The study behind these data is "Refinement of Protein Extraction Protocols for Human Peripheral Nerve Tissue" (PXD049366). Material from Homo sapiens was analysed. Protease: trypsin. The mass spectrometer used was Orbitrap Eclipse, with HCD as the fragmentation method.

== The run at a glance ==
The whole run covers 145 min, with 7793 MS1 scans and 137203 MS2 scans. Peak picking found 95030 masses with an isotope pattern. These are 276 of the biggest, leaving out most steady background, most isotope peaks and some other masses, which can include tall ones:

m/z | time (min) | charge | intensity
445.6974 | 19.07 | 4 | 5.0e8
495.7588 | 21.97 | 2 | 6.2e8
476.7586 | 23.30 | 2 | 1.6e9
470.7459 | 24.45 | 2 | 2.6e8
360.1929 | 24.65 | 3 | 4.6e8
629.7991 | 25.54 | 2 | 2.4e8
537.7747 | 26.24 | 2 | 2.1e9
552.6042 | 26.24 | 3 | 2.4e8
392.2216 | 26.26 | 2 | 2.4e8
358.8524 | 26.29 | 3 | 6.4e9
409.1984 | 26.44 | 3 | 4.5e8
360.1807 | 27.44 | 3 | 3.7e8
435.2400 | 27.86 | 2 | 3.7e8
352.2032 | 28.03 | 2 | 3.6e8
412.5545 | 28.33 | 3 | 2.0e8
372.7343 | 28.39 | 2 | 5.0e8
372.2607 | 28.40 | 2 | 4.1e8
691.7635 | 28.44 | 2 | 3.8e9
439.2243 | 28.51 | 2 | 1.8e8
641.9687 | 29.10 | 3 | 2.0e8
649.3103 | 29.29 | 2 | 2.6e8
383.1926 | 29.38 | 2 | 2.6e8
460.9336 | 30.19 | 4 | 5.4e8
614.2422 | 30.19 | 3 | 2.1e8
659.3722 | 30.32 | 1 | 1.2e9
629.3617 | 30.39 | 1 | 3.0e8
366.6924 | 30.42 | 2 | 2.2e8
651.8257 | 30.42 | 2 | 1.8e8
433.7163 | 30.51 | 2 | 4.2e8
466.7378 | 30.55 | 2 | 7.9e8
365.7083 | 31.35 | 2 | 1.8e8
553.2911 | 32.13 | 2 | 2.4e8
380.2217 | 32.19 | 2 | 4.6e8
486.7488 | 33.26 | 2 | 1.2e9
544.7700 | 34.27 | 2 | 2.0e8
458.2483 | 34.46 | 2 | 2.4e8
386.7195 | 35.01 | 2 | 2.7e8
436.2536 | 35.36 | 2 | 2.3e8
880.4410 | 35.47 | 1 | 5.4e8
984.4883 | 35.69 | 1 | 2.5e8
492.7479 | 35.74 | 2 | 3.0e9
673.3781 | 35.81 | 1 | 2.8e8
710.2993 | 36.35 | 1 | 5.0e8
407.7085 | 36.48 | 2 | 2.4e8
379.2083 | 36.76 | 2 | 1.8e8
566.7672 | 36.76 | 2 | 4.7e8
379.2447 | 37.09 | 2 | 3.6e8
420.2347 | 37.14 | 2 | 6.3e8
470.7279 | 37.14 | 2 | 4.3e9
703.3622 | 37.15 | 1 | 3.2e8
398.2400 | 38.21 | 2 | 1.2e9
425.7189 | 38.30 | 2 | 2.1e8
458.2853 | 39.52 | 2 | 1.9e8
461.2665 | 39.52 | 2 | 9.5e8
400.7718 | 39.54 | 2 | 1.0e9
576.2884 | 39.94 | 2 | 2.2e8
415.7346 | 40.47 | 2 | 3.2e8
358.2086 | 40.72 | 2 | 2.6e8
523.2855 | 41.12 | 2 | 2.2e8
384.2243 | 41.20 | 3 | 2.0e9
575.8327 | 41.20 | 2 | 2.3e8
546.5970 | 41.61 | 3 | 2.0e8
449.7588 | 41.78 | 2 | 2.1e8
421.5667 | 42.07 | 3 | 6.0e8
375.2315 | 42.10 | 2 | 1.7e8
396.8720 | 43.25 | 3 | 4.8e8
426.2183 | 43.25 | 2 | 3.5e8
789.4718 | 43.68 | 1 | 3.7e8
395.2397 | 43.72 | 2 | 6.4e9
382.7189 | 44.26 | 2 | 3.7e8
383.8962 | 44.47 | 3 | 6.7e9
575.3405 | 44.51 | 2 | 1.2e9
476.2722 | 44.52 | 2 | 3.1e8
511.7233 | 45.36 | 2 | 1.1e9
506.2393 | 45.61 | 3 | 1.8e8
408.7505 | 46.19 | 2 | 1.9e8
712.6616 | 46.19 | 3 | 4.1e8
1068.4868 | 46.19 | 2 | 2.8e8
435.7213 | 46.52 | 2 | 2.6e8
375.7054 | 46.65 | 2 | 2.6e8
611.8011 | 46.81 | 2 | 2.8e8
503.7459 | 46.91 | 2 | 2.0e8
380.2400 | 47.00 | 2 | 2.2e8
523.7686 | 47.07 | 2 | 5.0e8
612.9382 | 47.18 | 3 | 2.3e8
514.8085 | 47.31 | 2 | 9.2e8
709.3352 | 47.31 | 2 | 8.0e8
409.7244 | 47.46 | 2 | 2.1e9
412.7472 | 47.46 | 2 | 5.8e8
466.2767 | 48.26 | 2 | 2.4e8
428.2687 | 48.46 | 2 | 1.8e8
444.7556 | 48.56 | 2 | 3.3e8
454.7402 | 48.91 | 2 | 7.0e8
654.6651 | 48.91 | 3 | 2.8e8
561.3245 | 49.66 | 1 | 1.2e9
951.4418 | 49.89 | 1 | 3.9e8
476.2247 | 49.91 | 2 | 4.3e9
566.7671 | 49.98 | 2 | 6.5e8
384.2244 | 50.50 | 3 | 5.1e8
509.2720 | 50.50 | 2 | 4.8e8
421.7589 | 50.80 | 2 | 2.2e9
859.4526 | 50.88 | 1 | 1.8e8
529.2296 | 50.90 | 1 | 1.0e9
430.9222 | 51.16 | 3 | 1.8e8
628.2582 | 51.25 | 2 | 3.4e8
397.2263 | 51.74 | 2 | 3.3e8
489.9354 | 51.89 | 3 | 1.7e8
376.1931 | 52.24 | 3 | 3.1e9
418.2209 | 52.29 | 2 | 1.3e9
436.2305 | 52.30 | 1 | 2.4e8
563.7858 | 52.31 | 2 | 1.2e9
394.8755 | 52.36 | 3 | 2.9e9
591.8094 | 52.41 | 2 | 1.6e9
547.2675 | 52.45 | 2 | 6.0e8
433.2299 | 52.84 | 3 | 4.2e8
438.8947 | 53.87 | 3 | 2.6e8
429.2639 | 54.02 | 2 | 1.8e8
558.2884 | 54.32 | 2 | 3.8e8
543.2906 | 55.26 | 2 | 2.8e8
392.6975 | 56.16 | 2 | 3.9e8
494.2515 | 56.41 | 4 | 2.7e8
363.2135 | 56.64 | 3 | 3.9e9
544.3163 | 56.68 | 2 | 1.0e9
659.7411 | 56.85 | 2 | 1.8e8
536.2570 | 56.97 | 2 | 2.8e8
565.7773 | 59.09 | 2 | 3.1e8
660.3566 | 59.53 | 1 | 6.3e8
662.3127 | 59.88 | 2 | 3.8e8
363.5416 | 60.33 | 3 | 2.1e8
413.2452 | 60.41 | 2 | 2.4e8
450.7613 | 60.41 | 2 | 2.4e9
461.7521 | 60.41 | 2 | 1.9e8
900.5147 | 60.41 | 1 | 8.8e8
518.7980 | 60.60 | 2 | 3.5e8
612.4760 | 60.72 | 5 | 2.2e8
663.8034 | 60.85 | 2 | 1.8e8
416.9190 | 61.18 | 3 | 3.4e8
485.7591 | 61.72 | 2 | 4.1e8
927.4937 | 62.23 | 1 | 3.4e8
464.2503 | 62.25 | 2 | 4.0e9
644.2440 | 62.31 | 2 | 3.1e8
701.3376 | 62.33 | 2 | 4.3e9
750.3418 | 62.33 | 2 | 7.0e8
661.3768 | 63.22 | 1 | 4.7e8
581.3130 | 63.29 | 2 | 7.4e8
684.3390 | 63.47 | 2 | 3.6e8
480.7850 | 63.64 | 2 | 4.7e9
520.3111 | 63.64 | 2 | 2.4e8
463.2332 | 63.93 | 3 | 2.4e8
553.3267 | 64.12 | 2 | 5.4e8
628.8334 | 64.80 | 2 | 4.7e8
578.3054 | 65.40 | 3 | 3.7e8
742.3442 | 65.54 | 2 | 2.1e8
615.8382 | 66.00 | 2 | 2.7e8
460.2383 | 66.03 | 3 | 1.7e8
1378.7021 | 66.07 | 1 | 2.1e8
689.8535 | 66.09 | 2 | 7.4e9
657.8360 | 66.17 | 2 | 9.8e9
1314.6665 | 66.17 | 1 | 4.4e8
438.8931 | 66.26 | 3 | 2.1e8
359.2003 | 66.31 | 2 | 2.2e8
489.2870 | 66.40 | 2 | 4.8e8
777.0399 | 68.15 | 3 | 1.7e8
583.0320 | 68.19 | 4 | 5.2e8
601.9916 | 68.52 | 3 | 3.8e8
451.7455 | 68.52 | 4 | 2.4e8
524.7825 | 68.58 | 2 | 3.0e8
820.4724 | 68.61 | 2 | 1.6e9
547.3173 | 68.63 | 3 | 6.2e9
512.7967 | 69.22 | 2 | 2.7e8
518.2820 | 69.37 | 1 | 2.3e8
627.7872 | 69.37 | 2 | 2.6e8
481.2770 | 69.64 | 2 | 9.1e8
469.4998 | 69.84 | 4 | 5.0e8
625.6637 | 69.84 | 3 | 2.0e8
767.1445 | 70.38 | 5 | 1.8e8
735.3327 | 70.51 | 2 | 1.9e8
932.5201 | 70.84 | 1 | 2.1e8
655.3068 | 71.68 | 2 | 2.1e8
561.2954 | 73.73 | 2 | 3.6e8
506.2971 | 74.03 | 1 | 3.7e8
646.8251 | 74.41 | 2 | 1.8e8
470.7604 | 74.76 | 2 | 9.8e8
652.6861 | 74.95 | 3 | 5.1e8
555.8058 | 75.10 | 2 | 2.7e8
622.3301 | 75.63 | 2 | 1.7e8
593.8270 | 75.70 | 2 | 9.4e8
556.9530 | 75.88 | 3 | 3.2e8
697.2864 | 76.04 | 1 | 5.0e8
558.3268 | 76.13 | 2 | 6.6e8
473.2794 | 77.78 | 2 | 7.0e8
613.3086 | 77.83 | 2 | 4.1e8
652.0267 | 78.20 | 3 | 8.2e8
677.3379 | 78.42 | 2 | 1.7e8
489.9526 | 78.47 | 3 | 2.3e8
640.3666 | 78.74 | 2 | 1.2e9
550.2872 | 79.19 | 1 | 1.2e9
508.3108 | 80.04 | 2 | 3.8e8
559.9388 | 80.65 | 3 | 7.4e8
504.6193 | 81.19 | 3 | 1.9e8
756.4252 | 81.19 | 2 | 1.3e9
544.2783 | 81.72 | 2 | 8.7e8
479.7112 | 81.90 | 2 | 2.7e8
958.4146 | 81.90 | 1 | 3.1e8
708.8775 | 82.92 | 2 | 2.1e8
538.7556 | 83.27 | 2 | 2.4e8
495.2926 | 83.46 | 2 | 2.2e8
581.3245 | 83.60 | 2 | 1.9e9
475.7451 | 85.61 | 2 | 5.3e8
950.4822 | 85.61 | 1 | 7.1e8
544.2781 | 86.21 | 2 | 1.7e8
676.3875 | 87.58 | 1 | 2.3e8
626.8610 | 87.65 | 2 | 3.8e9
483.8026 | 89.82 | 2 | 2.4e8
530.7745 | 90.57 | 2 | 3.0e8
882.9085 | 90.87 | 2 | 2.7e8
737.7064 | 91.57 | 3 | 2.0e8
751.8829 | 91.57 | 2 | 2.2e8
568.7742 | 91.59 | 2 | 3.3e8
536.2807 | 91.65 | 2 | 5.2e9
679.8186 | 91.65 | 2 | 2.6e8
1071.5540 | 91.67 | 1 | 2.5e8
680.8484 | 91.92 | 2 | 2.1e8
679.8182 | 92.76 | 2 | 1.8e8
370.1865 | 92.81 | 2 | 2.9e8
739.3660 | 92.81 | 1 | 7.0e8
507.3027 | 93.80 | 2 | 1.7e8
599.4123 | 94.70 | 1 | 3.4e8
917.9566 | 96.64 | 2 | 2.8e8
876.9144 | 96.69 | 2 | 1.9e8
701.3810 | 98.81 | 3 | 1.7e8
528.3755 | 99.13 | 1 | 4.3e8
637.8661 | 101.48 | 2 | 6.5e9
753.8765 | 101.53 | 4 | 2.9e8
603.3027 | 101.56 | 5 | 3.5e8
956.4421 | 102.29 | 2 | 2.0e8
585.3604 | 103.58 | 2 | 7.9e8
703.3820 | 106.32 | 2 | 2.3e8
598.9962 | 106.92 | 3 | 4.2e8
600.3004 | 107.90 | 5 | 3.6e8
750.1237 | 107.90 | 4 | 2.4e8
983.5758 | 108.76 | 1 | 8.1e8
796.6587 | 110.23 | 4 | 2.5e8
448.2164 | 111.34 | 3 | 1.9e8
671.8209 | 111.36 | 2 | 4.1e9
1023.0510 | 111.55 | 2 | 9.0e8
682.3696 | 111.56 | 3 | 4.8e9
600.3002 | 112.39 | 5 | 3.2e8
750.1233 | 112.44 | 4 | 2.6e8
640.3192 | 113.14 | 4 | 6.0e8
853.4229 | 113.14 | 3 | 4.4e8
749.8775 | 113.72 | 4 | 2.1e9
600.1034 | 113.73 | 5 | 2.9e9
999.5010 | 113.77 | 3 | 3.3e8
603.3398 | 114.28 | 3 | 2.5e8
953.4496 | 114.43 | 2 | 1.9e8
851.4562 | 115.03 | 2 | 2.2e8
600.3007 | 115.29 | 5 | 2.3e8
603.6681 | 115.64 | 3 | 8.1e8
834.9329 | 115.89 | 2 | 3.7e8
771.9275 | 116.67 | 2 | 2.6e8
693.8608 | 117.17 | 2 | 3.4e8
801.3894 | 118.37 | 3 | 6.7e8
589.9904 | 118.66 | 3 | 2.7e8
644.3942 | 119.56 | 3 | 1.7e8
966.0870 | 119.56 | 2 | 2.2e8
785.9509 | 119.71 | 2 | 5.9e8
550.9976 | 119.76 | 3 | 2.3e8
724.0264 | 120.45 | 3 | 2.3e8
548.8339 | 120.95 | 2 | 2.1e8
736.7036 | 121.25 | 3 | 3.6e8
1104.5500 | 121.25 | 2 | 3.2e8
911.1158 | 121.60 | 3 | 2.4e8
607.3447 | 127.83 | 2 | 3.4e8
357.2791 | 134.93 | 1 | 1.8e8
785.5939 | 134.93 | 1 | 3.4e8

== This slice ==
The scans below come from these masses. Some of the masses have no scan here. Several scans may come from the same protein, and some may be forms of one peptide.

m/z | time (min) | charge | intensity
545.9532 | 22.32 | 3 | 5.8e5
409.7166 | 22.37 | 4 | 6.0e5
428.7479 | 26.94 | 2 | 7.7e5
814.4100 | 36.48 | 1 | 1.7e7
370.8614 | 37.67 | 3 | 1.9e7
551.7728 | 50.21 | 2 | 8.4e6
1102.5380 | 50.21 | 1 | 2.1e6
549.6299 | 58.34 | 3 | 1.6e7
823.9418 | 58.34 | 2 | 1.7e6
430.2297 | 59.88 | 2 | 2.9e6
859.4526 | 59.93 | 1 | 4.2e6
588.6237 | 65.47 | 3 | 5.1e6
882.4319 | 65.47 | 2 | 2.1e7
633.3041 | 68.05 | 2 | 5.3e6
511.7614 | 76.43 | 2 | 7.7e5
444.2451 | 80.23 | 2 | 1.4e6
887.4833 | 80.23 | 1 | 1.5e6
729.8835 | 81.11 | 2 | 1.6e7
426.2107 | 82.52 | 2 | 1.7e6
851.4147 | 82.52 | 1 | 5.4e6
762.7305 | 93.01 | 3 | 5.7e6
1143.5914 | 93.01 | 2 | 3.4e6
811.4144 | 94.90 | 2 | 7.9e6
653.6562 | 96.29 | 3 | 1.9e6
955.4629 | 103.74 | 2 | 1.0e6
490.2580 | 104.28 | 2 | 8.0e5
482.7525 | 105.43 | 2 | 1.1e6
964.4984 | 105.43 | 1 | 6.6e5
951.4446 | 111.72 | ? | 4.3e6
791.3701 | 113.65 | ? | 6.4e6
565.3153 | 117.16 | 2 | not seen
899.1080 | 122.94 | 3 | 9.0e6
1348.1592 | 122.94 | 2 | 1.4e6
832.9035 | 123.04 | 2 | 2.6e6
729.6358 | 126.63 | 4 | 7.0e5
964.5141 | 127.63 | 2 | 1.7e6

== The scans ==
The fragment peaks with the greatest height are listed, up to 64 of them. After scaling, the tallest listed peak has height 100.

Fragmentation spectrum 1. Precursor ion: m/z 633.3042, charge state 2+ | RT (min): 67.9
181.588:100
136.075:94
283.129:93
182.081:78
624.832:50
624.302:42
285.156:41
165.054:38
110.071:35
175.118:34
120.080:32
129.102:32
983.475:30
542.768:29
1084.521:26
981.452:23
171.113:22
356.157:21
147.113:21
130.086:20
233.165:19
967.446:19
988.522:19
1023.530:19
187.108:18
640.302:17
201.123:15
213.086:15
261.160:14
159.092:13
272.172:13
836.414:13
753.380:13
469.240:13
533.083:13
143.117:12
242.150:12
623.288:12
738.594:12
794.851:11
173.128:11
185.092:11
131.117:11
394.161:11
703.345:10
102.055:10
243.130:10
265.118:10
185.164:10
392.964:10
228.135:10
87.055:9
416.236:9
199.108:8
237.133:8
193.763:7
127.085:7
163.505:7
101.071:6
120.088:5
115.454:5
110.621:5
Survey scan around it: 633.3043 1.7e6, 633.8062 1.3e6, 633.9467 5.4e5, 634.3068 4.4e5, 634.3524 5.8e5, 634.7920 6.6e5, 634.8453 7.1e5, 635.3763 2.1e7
Peptide: VANPSGNLTETY [very strong]
Source protein: Filamin-A (FLNA, P21333)
Identified fragments:
136.075  Y immonium
283.129  y2
182.081  y1
624.302  p-H2O²⁺
285.156  b3
983.475  b10
1084.521  b11
981.452  y9
171.113  b2
356.157  internal NPSG
640.302  b7
836.414  b9-H2O
753.380  b8
469.240  b5
143.117  a2
185.092  internal PS
394.161  y3-H2O
102.055  E immonium
265.118  y2-H2O
228.135  internal NL
87.055  N immonium

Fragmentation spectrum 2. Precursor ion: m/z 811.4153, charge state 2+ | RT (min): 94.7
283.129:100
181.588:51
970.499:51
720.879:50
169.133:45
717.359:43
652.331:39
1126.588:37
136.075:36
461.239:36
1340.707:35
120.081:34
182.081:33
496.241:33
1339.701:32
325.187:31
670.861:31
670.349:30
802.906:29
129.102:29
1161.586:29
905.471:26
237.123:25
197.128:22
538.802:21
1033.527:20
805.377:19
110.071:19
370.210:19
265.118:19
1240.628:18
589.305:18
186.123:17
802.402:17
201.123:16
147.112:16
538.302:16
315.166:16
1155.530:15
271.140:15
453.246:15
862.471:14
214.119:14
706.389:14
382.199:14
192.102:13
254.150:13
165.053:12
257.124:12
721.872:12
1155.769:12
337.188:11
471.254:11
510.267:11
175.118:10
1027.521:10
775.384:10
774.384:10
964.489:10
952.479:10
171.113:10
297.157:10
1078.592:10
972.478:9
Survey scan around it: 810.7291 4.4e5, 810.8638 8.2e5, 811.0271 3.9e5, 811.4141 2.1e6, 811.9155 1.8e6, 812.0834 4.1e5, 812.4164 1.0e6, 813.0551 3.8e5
Peptide: YTPVQQGPVGVNVTY [very strong]
Source protein: Filamin-A (FLNA, P21333)
Identified fragments:
283.129  y2
970.499  b9
169.133  internal PV-CO
717.359  b6
652.331  y6
1126.588  b11
136.075  Y immonium
461.239  b4
1340.707  b13+i
182.081  y1
496.241  y4
1339.701  b13
325.187  internal PVQ
802.906  p-NH3²⁺
1161.586  y11
905.471  y9
237.123  a2
197.128  internal PV
1033.527  y10
370.210  internal VGVN
265.118  b2
1240.628  b12
589.305  b5
186.123  internal VN-CO
802.402  p-H2O²⁺
201.123  internal VT
315.166  internal NVT
271.140  internal GVN
453.246  internal PVQQ
214.119  internal VN
382.199  y3
254.150  internal GPV
257.124  internal QQ
510.267  internal PVQQG
1027.521  b10
774.384  b7
952.479  b9-H2O
297.157  internal NVT-H2O

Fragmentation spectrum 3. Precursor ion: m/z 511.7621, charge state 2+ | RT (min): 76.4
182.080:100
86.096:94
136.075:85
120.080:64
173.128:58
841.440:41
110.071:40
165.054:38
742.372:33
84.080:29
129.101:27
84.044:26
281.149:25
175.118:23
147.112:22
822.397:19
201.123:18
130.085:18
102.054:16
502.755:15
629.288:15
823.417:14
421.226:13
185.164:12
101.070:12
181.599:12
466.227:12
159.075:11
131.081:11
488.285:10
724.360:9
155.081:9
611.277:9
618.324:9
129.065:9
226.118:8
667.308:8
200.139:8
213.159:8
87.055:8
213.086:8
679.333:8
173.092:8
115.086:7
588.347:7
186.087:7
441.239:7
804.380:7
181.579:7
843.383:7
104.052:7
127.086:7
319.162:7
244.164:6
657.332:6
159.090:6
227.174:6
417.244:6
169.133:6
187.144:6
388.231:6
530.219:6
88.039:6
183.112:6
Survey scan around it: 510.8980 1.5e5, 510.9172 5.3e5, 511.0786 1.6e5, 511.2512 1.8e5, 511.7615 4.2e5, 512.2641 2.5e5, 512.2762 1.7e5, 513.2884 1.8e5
Peptide: SAGQGEVLVY [very strong]
Source protein: Filamin-A (FLNA, P21333)
Identified fragments:
182.080  y1
86.096  L/I immonium
136.075  Y immonium
841.440  b9
742.372  b8
84.044  E-H2O immonium
281.149  y2
102.054  E immonium
502.755  p-H2O²⁺
629.288  b7
185.164  internal VL-CO
101.070  Q immonium
159.075  b2
131.081  a2
724.360  b8-H2O
611.277  b7-H2O
129.065  internal AG
213.159  internal VL
186.087  internal GQ
530.219  b6

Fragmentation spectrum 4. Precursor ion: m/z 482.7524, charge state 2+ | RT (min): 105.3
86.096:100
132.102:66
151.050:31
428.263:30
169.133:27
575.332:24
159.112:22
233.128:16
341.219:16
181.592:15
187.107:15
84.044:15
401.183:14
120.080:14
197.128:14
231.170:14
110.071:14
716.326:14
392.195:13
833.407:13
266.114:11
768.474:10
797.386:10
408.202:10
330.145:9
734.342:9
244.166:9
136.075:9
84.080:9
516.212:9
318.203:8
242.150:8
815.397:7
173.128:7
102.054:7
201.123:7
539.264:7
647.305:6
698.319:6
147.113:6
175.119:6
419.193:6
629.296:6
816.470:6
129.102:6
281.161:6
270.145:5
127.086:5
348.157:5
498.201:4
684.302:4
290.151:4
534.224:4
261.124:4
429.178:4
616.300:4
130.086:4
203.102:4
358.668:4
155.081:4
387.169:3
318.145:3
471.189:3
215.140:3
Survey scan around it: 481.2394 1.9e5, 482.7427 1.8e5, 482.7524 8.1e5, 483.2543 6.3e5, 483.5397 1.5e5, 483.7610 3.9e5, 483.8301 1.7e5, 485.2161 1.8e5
Peptide: EGPYSISVL [very strong]
Source protein: Filamin-A (FLNA, P21333)
Identified fragments:
86.096  L/I immonium
132.102  y1
84.044  E-H2O immonium
231.170  y2
716.326  b7-H2O
833.407  b8
266.114  b3-H2O
330.145  internal PYS-H2O
734.342  b7
136.075  Y immonium
516.212  b5-H2O
318.203  y3
815.397  b8-H2O
102.054  a1
647.305  b6
629.296  b6-H2O
348.157  internal PYS
534.224  b5
429.178  b4-H2O
318.145  internal GPY

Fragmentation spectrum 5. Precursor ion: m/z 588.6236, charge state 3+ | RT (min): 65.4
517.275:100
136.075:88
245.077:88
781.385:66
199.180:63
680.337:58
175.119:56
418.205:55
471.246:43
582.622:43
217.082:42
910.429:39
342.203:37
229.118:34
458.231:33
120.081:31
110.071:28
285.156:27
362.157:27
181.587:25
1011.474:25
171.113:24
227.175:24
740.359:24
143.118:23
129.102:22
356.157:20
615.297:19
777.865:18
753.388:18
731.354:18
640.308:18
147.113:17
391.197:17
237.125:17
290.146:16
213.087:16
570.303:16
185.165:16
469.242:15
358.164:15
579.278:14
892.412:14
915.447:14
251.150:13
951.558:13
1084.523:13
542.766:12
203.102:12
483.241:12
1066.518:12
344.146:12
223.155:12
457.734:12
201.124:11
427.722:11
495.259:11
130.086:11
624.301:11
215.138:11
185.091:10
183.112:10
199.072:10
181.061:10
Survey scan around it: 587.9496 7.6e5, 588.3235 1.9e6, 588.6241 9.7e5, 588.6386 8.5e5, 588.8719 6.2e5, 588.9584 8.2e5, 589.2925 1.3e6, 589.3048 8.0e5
Against scan 1, this peptide measures about 498.26 Da heavier. Recurring here: that scan's b2, b3, b5, b7, b8 and b11. Shifted by that mass: that scan's y1 to 680.337 (y5 here), y2 to 781.385 (y6 here).
Peptide: VANPSGNLTETYVQDR [very strong]
Source protein: Filamin-A (FLNA, P21333)
Identified fragments:
517.275  y4
136.075  Y immonium
781.385  y6
680.337  y5
175.119  y1
418.205  y3
582.622  p-H2O³⁺
910.429  y7
285.156  b3
1011.474  y8
171.113  b2
740.359  y13²⁺
143.118  a2
356.157  internal NPSG
753.388  b8
731.354  y13-H2O²⁺
640.308  b7
391.197  y6²⁺
290.146  y2
469.242  b5
892.412  y7-H2O
1084.523  b11
1066.518  b11-H2O
215.138  internal LT
185.091  internal PS

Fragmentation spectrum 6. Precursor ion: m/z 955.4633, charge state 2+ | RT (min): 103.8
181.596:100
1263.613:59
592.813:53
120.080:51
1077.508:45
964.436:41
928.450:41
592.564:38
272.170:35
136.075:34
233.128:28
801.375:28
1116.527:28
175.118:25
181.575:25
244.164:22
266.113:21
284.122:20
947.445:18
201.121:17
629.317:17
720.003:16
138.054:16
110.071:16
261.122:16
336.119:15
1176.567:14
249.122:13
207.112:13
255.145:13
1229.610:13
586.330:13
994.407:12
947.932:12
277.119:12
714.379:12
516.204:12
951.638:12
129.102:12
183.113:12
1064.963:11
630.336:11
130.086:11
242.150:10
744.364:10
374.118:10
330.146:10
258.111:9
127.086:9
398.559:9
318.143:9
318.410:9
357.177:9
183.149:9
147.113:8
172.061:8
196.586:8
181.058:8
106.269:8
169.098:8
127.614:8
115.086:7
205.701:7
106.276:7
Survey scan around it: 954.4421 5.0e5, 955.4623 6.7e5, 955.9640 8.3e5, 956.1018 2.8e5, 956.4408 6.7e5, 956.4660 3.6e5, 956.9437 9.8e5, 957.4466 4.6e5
Compared with scan 4, the neutral mass is about 945.42 Da heavier. Shifted by that mass: that scan's y1 to 1077.508 (y9 here), y2 to 1176.567 (y10 here), y3 to 1263.613 (y11 here).
Peptide: EGPYSISVLYGDEEVPR [very strong]
Source protein: Filamin-A (FLNA, P21333)
Identified fragments:
1263.613  y11
1077.508  y9
964.436  y8
272.170  y2
136.075  Y immonium
801.375  y7
175.118  y1
266.113  b3-H2O
284.122  b3
629.317  y5
336.119  internal YGD
1176.567  y10
255.145  y2-NH3
516.204  b5-H2O
744.364  y6
374.118  internal DEE
318.143  internal GPY

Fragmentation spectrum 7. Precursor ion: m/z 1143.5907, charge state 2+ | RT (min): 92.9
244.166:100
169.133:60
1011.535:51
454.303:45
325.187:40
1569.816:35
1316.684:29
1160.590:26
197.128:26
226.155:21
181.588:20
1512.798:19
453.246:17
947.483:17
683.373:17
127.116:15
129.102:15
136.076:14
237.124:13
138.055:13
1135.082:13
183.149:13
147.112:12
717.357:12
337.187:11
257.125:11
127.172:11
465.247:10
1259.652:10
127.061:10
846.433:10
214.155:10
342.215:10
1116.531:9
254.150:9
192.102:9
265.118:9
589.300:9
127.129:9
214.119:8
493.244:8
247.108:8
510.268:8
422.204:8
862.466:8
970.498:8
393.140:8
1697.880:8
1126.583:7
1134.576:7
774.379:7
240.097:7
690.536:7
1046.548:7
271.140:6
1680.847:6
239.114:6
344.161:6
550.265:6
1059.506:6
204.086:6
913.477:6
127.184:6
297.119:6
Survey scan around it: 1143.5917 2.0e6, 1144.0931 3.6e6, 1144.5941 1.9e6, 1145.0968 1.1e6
Against scan 2, this peptide measures about 664.35 Da heavier. The peaks in common include scan 2's b2, b5, b6, b7, b9 and b11. Moved by the same mass: that scan's y1 to 846.433 (y8 here), y2 to 947.483 (y9 here), y3 to 1046.548 (y10 here), y4 to 1160.590 (y11 here), y6 to 1316.684 (y13 here).
Peptide: YTPVQQGPVGVNVTYGGDPIPK [very strong]
Source protein: Filamin-A (FLNA, P21333)
Identified fragments:
244.166  y2
169.133  internal PV-CO
1011.535  y20²⁺
454.303  y4
325.187  internal PVQ
1569.816  y16
1316.684  y13
1160.590  y11
197.128  internal PV
226.155  y2-H2O
1512.798  y15
453.246  internal PVQQ
947.483  y9
683.373  y7
129.102  y1-H2O
136.076  Y immonium
237.124  a2
1135.082  p-NH3²⁺
147.112  y1
717.357  b6
257.125  internal QQ
1259.652  y12
846.433  y8
254.150  internal GPV
265.118  b2
589.300  b5
214.119  internal VN
247.108  b2-H2O
510.268  internal PVQQG
970.498  b9
393.140  internal YGGD
1697.880  y17
1126.583  b11
1134.576  p-H2O²⁺
774.379  b7
1046.548  y10
271.140  internal GVN
1680.847  y17-NH3
344.161  b3-H2O
913.477  y18²⁺

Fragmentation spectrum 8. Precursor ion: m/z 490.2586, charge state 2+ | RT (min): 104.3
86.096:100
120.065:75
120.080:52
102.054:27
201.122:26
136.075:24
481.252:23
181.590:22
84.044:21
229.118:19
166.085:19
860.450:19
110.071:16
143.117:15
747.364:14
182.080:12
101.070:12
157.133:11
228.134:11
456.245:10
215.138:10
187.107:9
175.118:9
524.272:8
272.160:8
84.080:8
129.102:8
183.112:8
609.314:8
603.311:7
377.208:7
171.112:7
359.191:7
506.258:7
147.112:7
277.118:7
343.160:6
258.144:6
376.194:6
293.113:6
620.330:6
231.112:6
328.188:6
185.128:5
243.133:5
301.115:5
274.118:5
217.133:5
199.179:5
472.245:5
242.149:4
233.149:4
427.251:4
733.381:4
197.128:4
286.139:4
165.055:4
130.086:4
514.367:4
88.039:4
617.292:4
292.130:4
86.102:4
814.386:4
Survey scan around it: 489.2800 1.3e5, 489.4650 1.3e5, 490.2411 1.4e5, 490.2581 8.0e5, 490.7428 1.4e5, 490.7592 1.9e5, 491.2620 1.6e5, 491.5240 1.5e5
Peptide: LDVQFSGLT [very strong]
Source protein: Filamin-A (FLNA, P21333)
Identified fragments:
86.096  L/I immonium
120.065  y1
120.080  F immonium
102.054  y1-H2O
201.122  a2
481.252  p-H2O²⁺
84.044  Q-NH3 immonium
229.118  b2
860.450  b8
143.117  internal GL-CO
747.364  b7
101.070  Q immonium
228.134  internal VQ
456.245  b4
215.138  y2-H2O
524.272  y5
272.160  y3-H2O
603.311  b5
377.208  y4
171.112  internal GL
359.191  y4-H2O
506.258  y5-H2O
343.160  internal DVQ
258.144  internal SGL
328.188  b3
274.118  internal FSG-H2O
233.149  y2
733.381  y7-H2O
88.039  D immonium
292.130  internal FSG

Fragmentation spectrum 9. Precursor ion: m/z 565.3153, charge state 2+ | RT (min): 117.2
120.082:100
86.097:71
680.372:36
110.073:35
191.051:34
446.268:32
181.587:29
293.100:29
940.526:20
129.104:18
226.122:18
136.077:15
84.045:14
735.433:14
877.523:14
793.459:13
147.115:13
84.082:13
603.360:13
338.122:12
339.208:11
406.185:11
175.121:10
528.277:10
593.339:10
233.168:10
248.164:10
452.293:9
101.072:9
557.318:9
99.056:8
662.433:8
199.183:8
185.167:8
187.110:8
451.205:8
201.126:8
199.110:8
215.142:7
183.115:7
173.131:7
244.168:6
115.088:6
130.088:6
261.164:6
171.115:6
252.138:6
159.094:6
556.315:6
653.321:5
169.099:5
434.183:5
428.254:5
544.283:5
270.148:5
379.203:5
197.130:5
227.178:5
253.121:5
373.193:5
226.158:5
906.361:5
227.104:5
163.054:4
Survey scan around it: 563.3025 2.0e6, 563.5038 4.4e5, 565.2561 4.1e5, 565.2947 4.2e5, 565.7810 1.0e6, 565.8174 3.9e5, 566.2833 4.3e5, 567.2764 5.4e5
Peptide: LPQLPITNFS [weak]
Source protein: Filamin-A (FLNA, P21333), if the peptide is right
Identified fragments:
120.082  F immonium
86.097  L/I immonium
84.045  Q-NH3 immonium
877.523  b8
339.208  b3
452.293  b4
101.072  Q immonium
662.433  b6
556.315  p-H2O²⁺
253.121  y2

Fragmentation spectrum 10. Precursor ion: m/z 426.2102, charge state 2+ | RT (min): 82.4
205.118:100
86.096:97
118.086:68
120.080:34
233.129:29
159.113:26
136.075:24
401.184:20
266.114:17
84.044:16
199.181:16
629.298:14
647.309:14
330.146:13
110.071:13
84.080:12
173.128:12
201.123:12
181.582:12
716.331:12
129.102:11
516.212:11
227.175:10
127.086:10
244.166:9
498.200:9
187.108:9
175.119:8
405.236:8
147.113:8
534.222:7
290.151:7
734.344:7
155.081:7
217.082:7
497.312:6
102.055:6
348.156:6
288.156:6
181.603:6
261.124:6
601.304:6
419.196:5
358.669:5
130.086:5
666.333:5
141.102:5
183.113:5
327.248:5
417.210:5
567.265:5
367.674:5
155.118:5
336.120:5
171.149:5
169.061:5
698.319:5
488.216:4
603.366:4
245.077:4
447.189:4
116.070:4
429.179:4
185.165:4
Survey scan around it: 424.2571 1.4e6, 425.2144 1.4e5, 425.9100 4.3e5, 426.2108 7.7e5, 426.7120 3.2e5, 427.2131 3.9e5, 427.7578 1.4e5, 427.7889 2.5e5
Against scan 4, this peptide measures about 113.08 Da lighter. The peaks in common include scan 4's b5, b6 and b7. Shifted by that mass: that scan's y2 to 118.086 (y1 here), y3 to 205.118 (y2 here).
Peptide: EGPYSISV [strong]
Source protein: Filamin-A (FLNA, P21333)
Identified fragments:
205.118  y2
86.096  L/I immonium
118.086  y1
233.129  internal PY-CO
136.075  Y immonium
266.114  b3-H2O
84.044  E-H2O immonium
629.298  b6-H2O
647.309  b6
330.146  internal PYS-H2O
173.128  internal SI-CO
201.123  internal SI
716.331  b7-H2O
516.212  b5-H2O
127.086  internal GP-CO
187.108  y2-H2O
405.236  y4
534.222  b5
734.344  b7
155.081  internal GP
102.055  a1
348.156  internal PYS
288.156  internal SIS
261.124  internal PY
419.196  a4
183.113  internal SI-H2O
417.210  p-H2O²⁺
169.061  b2-H2O
447.189  b4
429.179  b4-H2O

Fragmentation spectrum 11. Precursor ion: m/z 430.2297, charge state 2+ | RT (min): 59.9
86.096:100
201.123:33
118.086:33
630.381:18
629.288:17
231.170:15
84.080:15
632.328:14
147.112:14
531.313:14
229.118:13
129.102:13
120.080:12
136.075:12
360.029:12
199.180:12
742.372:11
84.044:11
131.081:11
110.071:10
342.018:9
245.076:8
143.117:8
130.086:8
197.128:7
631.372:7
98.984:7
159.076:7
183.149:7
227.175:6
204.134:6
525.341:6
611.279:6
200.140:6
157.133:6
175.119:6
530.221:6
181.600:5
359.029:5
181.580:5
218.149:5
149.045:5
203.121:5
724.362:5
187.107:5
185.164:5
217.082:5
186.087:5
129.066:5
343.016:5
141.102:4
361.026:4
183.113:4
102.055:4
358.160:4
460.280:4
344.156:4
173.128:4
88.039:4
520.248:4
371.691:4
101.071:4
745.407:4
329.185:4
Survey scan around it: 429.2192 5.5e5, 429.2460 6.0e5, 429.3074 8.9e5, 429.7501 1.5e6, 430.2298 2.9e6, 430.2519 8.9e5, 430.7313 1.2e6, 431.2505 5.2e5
Compared with scan 3, the neutral mass is about 163.06 Da lighter. The peaks in common include that scan's b2, b6, b7 and b8. Shifted by that mass: scan 3's y2 to 118.086 (y1 here).
Peptide: SAGQGEVLV [very strong]
Source protein: Filamin-A (FLNA, P21333)
Identified fragments:
86.096  L/I immonium
118.086  y1
629.288  b7
231.170  y2
742.372  b8
84.044  E-H2O immonium
131.081  a2
159.076  b2
611.279  b7-H2O
530.221  b6
724.362  b8-H2O
102.055  E immonium
344.156  b4
101.071  Q immonium

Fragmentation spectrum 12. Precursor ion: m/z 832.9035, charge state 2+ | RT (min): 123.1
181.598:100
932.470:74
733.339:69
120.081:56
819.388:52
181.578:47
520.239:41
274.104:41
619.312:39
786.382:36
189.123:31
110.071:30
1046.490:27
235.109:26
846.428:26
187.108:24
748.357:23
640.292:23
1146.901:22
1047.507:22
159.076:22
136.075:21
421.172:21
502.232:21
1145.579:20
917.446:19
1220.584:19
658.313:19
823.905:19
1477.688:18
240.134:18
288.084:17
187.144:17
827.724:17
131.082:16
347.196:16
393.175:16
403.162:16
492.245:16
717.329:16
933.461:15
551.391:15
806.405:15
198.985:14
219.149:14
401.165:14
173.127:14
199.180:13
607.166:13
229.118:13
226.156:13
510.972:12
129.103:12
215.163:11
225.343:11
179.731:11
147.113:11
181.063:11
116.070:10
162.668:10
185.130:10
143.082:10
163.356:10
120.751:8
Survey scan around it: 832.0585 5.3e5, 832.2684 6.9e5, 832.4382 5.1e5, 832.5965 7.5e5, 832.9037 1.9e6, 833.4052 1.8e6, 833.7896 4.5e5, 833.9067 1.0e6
Peptide: SADFVVEAIGDDVGTLG [very strong]
Source protein: Filamin-A (FLNA, P21333)
Identified fragments:
932.470  b9
733.339  y8
120.081  F immonium
819.388  b8
520.239  b5
274.104  b3
619.312  b6
189.123  y2
1046.490  y11
846.428  y9
748.357  b7
159.076  b2
421.172  b4
502.232  b5-H2O
1145.579  y12
917.446  y10
658.313  y7-H2O
823.905  p-H2O²⁺
288.084  internal GDD
131.082  a2
347.196  y4
393.175  a4
403.162  b4-H2O
492.245  a5
401.165  internal IGDD
229.118  internal VE
185.130  internal AI

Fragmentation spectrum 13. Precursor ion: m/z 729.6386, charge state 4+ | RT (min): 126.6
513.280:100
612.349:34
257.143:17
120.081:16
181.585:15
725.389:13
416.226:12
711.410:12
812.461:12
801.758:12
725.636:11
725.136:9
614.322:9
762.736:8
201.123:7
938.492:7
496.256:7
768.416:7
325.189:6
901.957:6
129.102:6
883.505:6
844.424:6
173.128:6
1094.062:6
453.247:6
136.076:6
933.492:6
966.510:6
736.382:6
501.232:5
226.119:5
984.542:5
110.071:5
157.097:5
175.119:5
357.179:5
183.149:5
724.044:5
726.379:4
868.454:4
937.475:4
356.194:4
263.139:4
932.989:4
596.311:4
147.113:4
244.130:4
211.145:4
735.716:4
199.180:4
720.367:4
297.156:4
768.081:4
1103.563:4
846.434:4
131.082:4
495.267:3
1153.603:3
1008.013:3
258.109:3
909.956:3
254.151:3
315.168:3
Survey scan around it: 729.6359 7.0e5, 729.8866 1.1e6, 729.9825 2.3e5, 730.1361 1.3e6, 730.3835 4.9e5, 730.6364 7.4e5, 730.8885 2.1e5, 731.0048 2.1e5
Peptide: VGSAADIPINISETDLSLLTATVVPPSGR + a sodium ion in place of a proton (+21.982 Da) (site open) [strong]
Source protein: Filamin-A (FLNA, P21333)
Identified fragments:
513.280  y5
612.349  y6
257.143  y5²⁺
725.389  p-NH3⁴⁺
416.226  y4
711.410  y7
812.461  y8
725.636  p-NH3⁴⁺+i
725.136  p-H2O⁴⁺
614.322  b7
201.123  internal IS
938.492  b10
496.256  y5-NH3
325.189  internal PIN
129.102  a2
883.505  y9
173.128  internal IS-CO
933.492  y18²⁺+i
501.232  b6
226.119  b3-H2O
984.542  y10
157.097  b2
175.119  y1
183.149  internal IP-CO
932.989  y18²⁺
596.311  b7-H2O
244.130  b3
211.145  internal IP
297.156  b4-H2O
495.267  y5-H2O
258.109  internal AAD
315.168  b4

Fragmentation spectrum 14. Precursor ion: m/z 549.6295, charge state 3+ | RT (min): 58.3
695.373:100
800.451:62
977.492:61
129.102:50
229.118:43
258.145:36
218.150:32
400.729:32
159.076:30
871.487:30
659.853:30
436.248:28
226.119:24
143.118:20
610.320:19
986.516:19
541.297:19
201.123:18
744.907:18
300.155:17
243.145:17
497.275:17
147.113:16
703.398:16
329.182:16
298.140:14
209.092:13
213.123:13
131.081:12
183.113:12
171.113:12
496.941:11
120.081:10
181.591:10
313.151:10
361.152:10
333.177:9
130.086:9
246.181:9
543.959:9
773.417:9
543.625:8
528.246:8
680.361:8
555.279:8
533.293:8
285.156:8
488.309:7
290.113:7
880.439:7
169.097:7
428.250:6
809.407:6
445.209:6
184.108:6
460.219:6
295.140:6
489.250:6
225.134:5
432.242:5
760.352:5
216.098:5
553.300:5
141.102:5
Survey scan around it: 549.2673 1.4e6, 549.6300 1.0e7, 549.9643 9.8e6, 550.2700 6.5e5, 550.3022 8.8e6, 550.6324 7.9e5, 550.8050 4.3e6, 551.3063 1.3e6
Peptide: TGVAVNKPAEFTVDAK [very strong]
Source protein: Filamin-A (FLNA, P21333)
Identified fragments:
695.373  y13²⁺
977.492  y9
129.102  y1-H2O
258.145  b3
218.150  y2
159.076  b2
659.853  y12²⁺
143.118  internal VA-CO
610.320  y11²⁺
201.123  y2-NH3
744.907  y14²⁺
243.145  internal NK
497.275  y14³⁺+i
147.113  y1
329.182  b4
298.140  internal PAE
131.081  a2
171.113  internal VA
496.941  y14³⁺
120.081  F immonium
333.177  y3
130.086  y1-NH3
543.959  p-NH3³⁺
773.417  y15²⁺
543.625  p-H2O³⁺
680.361  y6
533.293  y5
285.156  internal AVN
880.439  y8
169.097  internal PA
428.250  b5
809.407  y7
445.209  internal PAEF
489.250  y9²⁺
432.242  y4
553.300  y10²⁺
141.102  internal PA-CO

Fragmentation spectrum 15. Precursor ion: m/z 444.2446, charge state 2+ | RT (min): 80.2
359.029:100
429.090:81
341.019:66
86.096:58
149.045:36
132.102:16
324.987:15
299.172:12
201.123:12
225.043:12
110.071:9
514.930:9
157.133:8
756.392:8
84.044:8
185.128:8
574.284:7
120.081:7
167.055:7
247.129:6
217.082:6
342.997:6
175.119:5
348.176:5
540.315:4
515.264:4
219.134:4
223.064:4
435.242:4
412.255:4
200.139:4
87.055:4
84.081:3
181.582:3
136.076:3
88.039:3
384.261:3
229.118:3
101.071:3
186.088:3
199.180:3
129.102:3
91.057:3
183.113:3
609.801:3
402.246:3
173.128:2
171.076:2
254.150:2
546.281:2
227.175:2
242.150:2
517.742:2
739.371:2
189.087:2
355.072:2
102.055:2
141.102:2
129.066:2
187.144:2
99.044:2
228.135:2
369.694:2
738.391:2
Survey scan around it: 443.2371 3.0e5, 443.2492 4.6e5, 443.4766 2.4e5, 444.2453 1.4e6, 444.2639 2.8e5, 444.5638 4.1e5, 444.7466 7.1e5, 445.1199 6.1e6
Peptide: IANLQTDL [strong]
Source protein: Filamin-A (FLNA, P21333)
Identified fragments:
86.096  L/I immonium
132.102  y1
299.172  b3
157.133  a2
756.392  b7
84.044  Q-NH3 immonium
185.128  b2
247.129  y2
348.176  y3
540.315  b5
435.242  p-H2O²⁺
412.255  b4
87.055  N immonium
88.039  D immonium
384.261  a4
229.118  y2-H2O
101.071  Q immonium

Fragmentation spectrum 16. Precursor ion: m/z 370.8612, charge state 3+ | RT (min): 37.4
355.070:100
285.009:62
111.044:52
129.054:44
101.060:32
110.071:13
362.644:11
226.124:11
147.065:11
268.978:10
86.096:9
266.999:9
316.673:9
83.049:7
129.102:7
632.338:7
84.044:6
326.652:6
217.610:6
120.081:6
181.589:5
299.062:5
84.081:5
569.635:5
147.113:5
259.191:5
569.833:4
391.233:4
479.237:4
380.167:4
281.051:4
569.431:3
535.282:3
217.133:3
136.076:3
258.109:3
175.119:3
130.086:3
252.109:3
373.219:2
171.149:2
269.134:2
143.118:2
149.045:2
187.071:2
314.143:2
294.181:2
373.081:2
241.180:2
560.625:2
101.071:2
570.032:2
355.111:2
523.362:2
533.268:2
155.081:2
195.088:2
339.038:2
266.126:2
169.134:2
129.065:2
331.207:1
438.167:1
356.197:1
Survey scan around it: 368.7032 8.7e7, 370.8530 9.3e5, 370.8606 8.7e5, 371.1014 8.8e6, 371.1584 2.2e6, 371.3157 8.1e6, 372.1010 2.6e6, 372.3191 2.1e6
Peptide: GGHQVPGSPFK [strong]
Source protein: Filamin-A (FLNA, P21333)
Identified fragments:
110.071  H immonium
316.673  y6²⁺
129.102  y1-H2O
632.338  y6
84.044  Q-NH3 immonium
120.081  F immonium
84.081  K-NH3 immonium
147.113  y1
391.233  y3
479.237  b5
380.167  b4
535.282  y5
130.086  y1-NH3
252.109  b3
294.181  y2
101.071  Q immonium

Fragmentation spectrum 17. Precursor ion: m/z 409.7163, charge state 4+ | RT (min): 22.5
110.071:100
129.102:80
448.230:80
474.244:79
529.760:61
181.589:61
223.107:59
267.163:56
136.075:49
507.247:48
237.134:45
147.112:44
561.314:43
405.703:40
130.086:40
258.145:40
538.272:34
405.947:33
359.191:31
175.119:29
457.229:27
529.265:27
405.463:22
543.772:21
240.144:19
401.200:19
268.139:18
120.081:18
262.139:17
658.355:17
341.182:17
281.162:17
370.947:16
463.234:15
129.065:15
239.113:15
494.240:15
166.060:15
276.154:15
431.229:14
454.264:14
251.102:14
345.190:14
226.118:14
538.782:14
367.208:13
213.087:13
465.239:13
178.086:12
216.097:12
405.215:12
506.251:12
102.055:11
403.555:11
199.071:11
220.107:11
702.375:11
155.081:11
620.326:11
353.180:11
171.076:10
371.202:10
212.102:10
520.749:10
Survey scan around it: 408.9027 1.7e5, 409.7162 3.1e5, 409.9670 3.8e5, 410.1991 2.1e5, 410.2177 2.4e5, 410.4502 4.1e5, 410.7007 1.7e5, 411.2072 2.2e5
Peptide: VHGPGIQSGTTNKPN(deam)K [very strong]
Source protein: Filamin-A (FLNA, P21333)
Identified fragments:
110.071  H immonium
129.102  y1-H2O
448.230  b5
474.244  y9²⁺
529.760  y10-NH3²⁺
237.134  b2
147.112  y1
561.314  b6
130.086  y1-NH3
538.272  y10²⁺
359.191  y3
529.265  y10-H2O²⁺
405.463  p-NH3⁴⁺
262.139  y2
341.182  y3-H2O
281.162  b6²⁺
345.190  b7²⁺
213.087  internal PN(deam)
465.239  y9-H2O²⁺
216.097  internal QS
405.215  p-H2O⁴⁺
702.375  y6
155.081  internal GP
212.102  internal GPG

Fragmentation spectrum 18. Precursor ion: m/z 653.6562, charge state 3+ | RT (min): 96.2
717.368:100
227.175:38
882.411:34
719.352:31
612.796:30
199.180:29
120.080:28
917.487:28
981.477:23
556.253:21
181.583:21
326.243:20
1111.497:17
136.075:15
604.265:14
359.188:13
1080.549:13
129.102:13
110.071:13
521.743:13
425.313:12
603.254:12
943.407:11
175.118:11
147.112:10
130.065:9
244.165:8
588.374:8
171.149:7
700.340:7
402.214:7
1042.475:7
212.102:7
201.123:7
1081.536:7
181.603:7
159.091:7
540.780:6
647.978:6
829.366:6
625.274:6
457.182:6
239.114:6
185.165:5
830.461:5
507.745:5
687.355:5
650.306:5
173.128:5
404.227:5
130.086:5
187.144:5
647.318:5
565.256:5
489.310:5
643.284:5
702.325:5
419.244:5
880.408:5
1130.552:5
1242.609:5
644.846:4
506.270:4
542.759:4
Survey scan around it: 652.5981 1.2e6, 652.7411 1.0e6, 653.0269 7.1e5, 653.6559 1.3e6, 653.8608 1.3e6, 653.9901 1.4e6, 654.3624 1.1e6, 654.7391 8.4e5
Peptide: HTAM(ox)VSWGGVSIPNSPFR [very strong]
Source protein: Filamin-A (FLNA, P21333)
Identified fragments:
717.368  y6
612.796  b12-H2O²⁺
120.080  F immonium
917.487  y8
556.253  b5
1111.497  b11-H2O
359.188  y6²⁺
110.071  H immonium
521.743  b10²⁺
943.407  b9
175.118  y1
700.340  y6-NH3
402.214  y3-NH3
1042.475  b10
212.102  internal PN
201.123  internal SI
159.091  W immonium
647.978  p-NH3³⁺
829.366  b7
625.274  b6-H2O
457.182  b4
239.114  b2
830.461  y7
173.128  internal SI-CO
565.256  b11²⁺
643.284  b6
419.244  y3
1242.609  b12
506.270  y4

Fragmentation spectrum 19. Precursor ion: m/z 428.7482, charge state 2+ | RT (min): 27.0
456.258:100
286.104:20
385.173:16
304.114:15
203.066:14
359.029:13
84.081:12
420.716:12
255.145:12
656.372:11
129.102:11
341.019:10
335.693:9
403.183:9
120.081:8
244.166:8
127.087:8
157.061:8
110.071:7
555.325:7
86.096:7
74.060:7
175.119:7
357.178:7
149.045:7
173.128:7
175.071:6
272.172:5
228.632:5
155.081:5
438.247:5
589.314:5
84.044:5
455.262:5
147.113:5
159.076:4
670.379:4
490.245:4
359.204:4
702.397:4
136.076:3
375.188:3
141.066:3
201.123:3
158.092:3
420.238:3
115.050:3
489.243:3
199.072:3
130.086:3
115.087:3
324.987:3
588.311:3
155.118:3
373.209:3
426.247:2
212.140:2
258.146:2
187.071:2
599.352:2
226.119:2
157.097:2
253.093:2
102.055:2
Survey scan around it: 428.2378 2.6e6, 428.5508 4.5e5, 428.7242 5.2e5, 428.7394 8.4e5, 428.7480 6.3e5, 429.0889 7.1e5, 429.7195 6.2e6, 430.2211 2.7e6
Peptide: unidentified

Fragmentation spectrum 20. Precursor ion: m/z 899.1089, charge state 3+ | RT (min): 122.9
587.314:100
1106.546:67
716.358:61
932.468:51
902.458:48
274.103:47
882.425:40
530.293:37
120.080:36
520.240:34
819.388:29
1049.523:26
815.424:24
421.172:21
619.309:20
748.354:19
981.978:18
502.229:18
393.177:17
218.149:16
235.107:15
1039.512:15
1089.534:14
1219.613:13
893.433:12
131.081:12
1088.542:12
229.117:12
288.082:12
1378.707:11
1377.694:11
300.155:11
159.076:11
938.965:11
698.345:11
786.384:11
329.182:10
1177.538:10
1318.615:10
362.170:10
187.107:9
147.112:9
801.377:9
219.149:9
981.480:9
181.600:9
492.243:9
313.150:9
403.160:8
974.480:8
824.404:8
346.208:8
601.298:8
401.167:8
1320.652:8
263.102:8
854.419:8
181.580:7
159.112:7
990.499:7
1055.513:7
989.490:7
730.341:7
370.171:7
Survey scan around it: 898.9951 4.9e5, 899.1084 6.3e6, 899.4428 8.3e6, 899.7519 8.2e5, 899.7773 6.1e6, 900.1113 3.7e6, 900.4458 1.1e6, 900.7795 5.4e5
Compared with scan 12, this peptide measures about 1030.51 Da heavier. Recurring here: scan 12's b2, b3, b4, b5, b6, b7, b8 and b9. Moved by the same mass: scan 12's y4 to 1377.694 (y14 here).
Peptide: SADFVVEAIGDDVGTLGFSVEGPSQAK [very strong]
Source protein: Filamin-A (FLNA, P21333)
Identified fragments:
587.314  y6
1106.546  y11
716.358  y7
932.468  b9
902.458  y9
274.103  b3
882.425  y18²⁺
530.293  y5
120.080  F immonium
520.240  b5
819.388  b8
1049.523  y10
815.424  y8
421.172  b4
619.309  b6
748.354  b7
502.229  b5-H2O
393.177  a4
218.149  y2
235.107  internal FS
893.433  p-NH3³⁺
131.081  a2
1088.542  y22²⁺
229.117  internal VE
288.082  internal GDD
1378.707  y14+i
1377.694  y14
300.155  internal VEA
159.076  b2
938.965  y19²⁺
698.345  y7-H2O
329.182  y3-NH3
1318.615  b13
362.170  internal DFV
187.107  internal SV
147.112  y1
801.377  b8-H2O
492.243  a5
313.150  internal PSQ
403.160  b4-H2O
974.480  y20²⁺
346.208  y3
601.298  b6-H2O
401.167  internal IGDD
263.102  internal DF
159.112  internal SV-CO
990.499  b10+i
989.490  b10
730.341  b7-H2O
370.171  internal GPSQ

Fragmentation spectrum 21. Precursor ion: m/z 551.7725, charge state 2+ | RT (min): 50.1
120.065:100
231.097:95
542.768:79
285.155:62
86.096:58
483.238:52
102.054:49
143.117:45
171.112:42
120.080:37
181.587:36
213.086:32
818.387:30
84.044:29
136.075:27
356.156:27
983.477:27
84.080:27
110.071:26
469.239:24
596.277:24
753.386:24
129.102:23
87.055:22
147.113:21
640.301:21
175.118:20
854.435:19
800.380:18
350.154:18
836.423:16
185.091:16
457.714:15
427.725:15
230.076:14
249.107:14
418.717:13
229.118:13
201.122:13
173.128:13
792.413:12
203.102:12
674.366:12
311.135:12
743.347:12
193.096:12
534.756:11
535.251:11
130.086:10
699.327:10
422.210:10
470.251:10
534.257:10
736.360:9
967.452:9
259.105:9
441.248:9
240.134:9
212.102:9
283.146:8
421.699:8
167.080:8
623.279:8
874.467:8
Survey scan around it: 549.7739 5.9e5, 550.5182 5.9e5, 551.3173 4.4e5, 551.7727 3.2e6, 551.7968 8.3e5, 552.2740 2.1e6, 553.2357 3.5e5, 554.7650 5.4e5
Compared with scan 1, the neutral mass is about 163.06 Da lighter. The peaks in common include that scan's b2, b3, b5, b7, b8 and b10. Moved by the same mass: scan 1's y2 to 120.065 (y1 here), y9 to 818.387 (y8 here).
Peptide: VANPSGNLTET [very strong]
Source protein: Filamin-A (FLNA, P21333)
Identified fragments:
120.065  y1
231.097  y2-H2O
542.768  p-H2O²⁺
285.155  b3
86.096  L/I immonium
102.054  y1-H2O
143.117  a2
171.112  b2
818.387  y8
84.044  E-H2O immonium
356.156  internal NPSG
983.477  b10
469.239  b5
753.386  b8
87.055  N immonium
640.301  b7
854.435  b9
800.380  y8-H2O
350.154  y3
836.423  b9-H2O
185.091  internal PS
249.107  y2
736.360  b8-NH3
259.105  internal SGN
212.102  internal NP
167.080  internal PS-H2O
623.279  b7-NH3

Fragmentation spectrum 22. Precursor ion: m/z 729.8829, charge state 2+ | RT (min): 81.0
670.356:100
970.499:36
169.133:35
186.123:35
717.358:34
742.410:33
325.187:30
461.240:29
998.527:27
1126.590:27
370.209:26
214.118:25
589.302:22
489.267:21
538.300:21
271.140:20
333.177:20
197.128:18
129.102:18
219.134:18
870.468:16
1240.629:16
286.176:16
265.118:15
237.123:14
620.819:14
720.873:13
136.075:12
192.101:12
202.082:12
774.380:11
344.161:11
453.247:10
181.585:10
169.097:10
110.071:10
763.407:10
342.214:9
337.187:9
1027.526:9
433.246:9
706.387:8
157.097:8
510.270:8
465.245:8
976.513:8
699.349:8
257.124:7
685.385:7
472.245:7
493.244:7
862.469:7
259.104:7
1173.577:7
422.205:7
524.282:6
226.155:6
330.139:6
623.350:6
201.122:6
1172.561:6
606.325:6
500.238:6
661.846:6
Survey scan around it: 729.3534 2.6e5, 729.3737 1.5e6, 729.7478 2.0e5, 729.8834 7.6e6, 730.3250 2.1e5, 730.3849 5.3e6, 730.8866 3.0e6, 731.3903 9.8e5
Compared with scan 2, the neutral mass is about 163.06 Da lighter. The peaks in common include scan 2's b4, b5, b6, b7, b9, b10, b11 and b12. Moved by the same mass: scan 2's y3 to 219.134 (y2 here), y4 to 333.177 (y3 here), y6 to 489.267 (y5 here), y9 to 742.410 (y8 here), y10 to 870.468 (y9 here).
Peptide: YTPVQQGPVGVNVT [very strong]
Source protein: Filamin-A (FLNA, P21333)
Identified fragments:
970.499  b9
169.133  internal PV-CO
186.123  internal VN-CO
717.358  b6
742.410  y8
325.187  internal PVQ
461.240  b4
998.527  y10
1126.590  b11
370.209  internal VGVN
214.118  internal VN
589.302  b5
489.267  y5
271.140  internal GVN
333.177  y3
197.128  internal PV
129.102  internal VG-CO
219.134  y2
870.468  y9
1240.629  b12
265.118  b2
237.123  a2
720.873  p-H2O²⁺
136.075  Y immonium
774.380  b7
344.161  b3-H2O
453.247  internal PVQQ
1027.526  b10
433.246  a4
157.097  internal VG
510.270  internal PVQQG
699.349  b6-H2O
257.124  internal QQ
685.385  y7
472.245  y5-NH3
201.122  y2-H2O

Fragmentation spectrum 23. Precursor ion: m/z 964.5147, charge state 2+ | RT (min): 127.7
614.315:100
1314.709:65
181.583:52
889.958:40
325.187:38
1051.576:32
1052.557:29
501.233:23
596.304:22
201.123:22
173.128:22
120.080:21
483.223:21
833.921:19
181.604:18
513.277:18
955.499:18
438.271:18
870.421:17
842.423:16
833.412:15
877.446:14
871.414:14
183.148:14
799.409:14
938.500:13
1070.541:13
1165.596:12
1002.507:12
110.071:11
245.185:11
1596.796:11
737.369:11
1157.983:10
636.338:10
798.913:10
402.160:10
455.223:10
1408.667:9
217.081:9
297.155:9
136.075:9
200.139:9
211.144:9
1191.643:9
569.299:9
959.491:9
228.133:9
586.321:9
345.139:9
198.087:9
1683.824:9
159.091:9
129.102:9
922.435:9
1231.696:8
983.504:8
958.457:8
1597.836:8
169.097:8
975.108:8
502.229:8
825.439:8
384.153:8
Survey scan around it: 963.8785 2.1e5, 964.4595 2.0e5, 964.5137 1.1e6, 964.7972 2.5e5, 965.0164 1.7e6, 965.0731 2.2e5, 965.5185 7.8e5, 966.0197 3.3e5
Relative to scan 13, the neutral mass is about 987.51 Da lighter. Recurring here: that scan's b6, b7 and b10.
Peptide: VGSAADIPINISETDLSLL [strong]
Source protein: Filamin-A (FLNA, P21333)
Identified fragments:
614.315  b7
1314.709  y12
325.187  internal PIN
1051.576  b11
501.233  b6
596.304  b7-H2O
483.223  b6-H2O
955.499  p-H2O²⁺
438.271  internal IPIN
877.446  y8
938.500  b10
245.185  y2
1596.796  b16
297.155  b4-H2O
586.321  a7
345.139  internal SAAD
1683.824  b17
129.102  a2

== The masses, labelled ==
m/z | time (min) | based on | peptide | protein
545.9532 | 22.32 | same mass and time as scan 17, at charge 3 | VHGPGIQSGTTNKPN(deam)K | FLNA
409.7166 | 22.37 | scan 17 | VHGPGIQSGTTNKPN(deam)K | FLNA
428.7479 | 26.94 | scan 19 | unlabelled | -
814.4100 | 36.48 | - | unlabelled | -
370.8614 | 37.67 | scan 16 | GGHQVPGSPFK | FLNA
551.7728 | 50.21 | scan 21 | VANPSGNLTET | FLNA
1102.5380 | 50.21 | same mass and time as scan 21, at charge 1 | VANPSGNLTET | FLNA
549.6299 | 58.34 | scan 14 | TGVAVNKPAEFTVDAK | FLNA
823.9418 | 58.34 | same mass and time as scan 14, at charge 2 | TGVAVNKPAEFTVDAK | FLNA
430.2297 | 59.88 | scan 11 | SAGQGEVLV | FLNA
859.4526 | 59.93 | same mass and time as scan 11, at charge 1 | SAGQGEVLV | FLNA
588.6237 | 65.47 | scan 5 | VANPSGNLTETYVQDR | FLNA
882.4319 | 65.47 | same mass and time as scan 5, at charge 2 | VANPSGNLTETYVQDR | FLNA
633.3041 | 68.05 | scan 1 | VANPSGNLTETY | FLNA
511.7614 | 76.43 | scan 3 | SAGQGEVLVY | FLNA
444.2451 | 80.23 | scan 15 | IANLQTDL | FLNA
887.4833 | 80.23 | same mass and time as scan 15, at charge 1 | IANLQTDL | FLNA
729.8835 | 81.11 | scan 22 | YTPVQQGPVGVNVT | FLNA
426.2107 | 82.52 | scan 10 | EGPYSISV | FLNA
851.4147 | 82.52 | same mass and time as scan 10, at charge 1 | EGPYSISV | FLNA
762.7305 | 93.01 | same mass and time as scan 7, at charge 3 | YTPVQQGPVGVNVTYGGDPIPK | FLNA
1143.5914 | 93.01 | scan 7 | YTPVQQGPVGVNVTYGGDPIPK | FLNA
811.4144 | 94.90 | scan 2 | YTPVQQGPVGVNVTY | FLNA
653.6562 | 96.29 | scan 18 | HTAM(ox)VSWGGVSIPNSPFR | FLNA
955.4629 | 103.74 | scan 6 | EGPYSISVLYGDEEVPR | FLNA
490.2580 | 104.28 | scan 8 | LDVQFSGLT | FLNA
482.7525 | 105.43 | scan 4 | EGPYSISVL | FLNA
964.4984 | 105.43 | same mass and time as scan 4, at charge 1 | EGPYSISVL | FLNA
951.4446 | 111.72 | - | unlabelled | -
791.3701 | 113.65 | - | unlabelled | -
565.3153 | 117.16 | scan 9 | LPQLPITNFS (only a guess) | FLNA, if the peptide is right
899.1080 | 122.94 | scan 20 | SADFVVEAIGDDVGTLGFSVEGPSQAK | FLNA
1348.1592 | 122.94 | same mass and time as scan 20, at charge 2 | SADFVVEAIGDDVGTLGFSVEGPSQAK | FLNA
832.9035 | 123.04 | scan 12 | SADFVVEAIGDDVGTLG | FLNA
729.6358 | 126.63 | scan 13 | VGSAADIPINISETDLSLLTATVVPPSGR with a sodium ion in place of a proton (+21.982 Da); the site is not settled | FLNA
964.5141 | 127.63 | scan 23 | VGSAADIPINISETDLSLL | FLNA

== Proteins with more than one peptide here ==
- Scans 1, 2, 3, 4, 5, 6, 7, 8, 10, 11, 12, 13, 14, 15, 16, 17, 18, 20, 21, 22 and 23: 21 peptides of Filamin-A (FLNA, P21333). These scans cover residues 64-71, 310-319, 594-620, 685-700, 743-760, 907-915, 937-958, 1297-1312, 1360-1375, 1429-1439, 1516-1532 and 1965-1993 of its 2647 residues. Scan 9 may belong here too.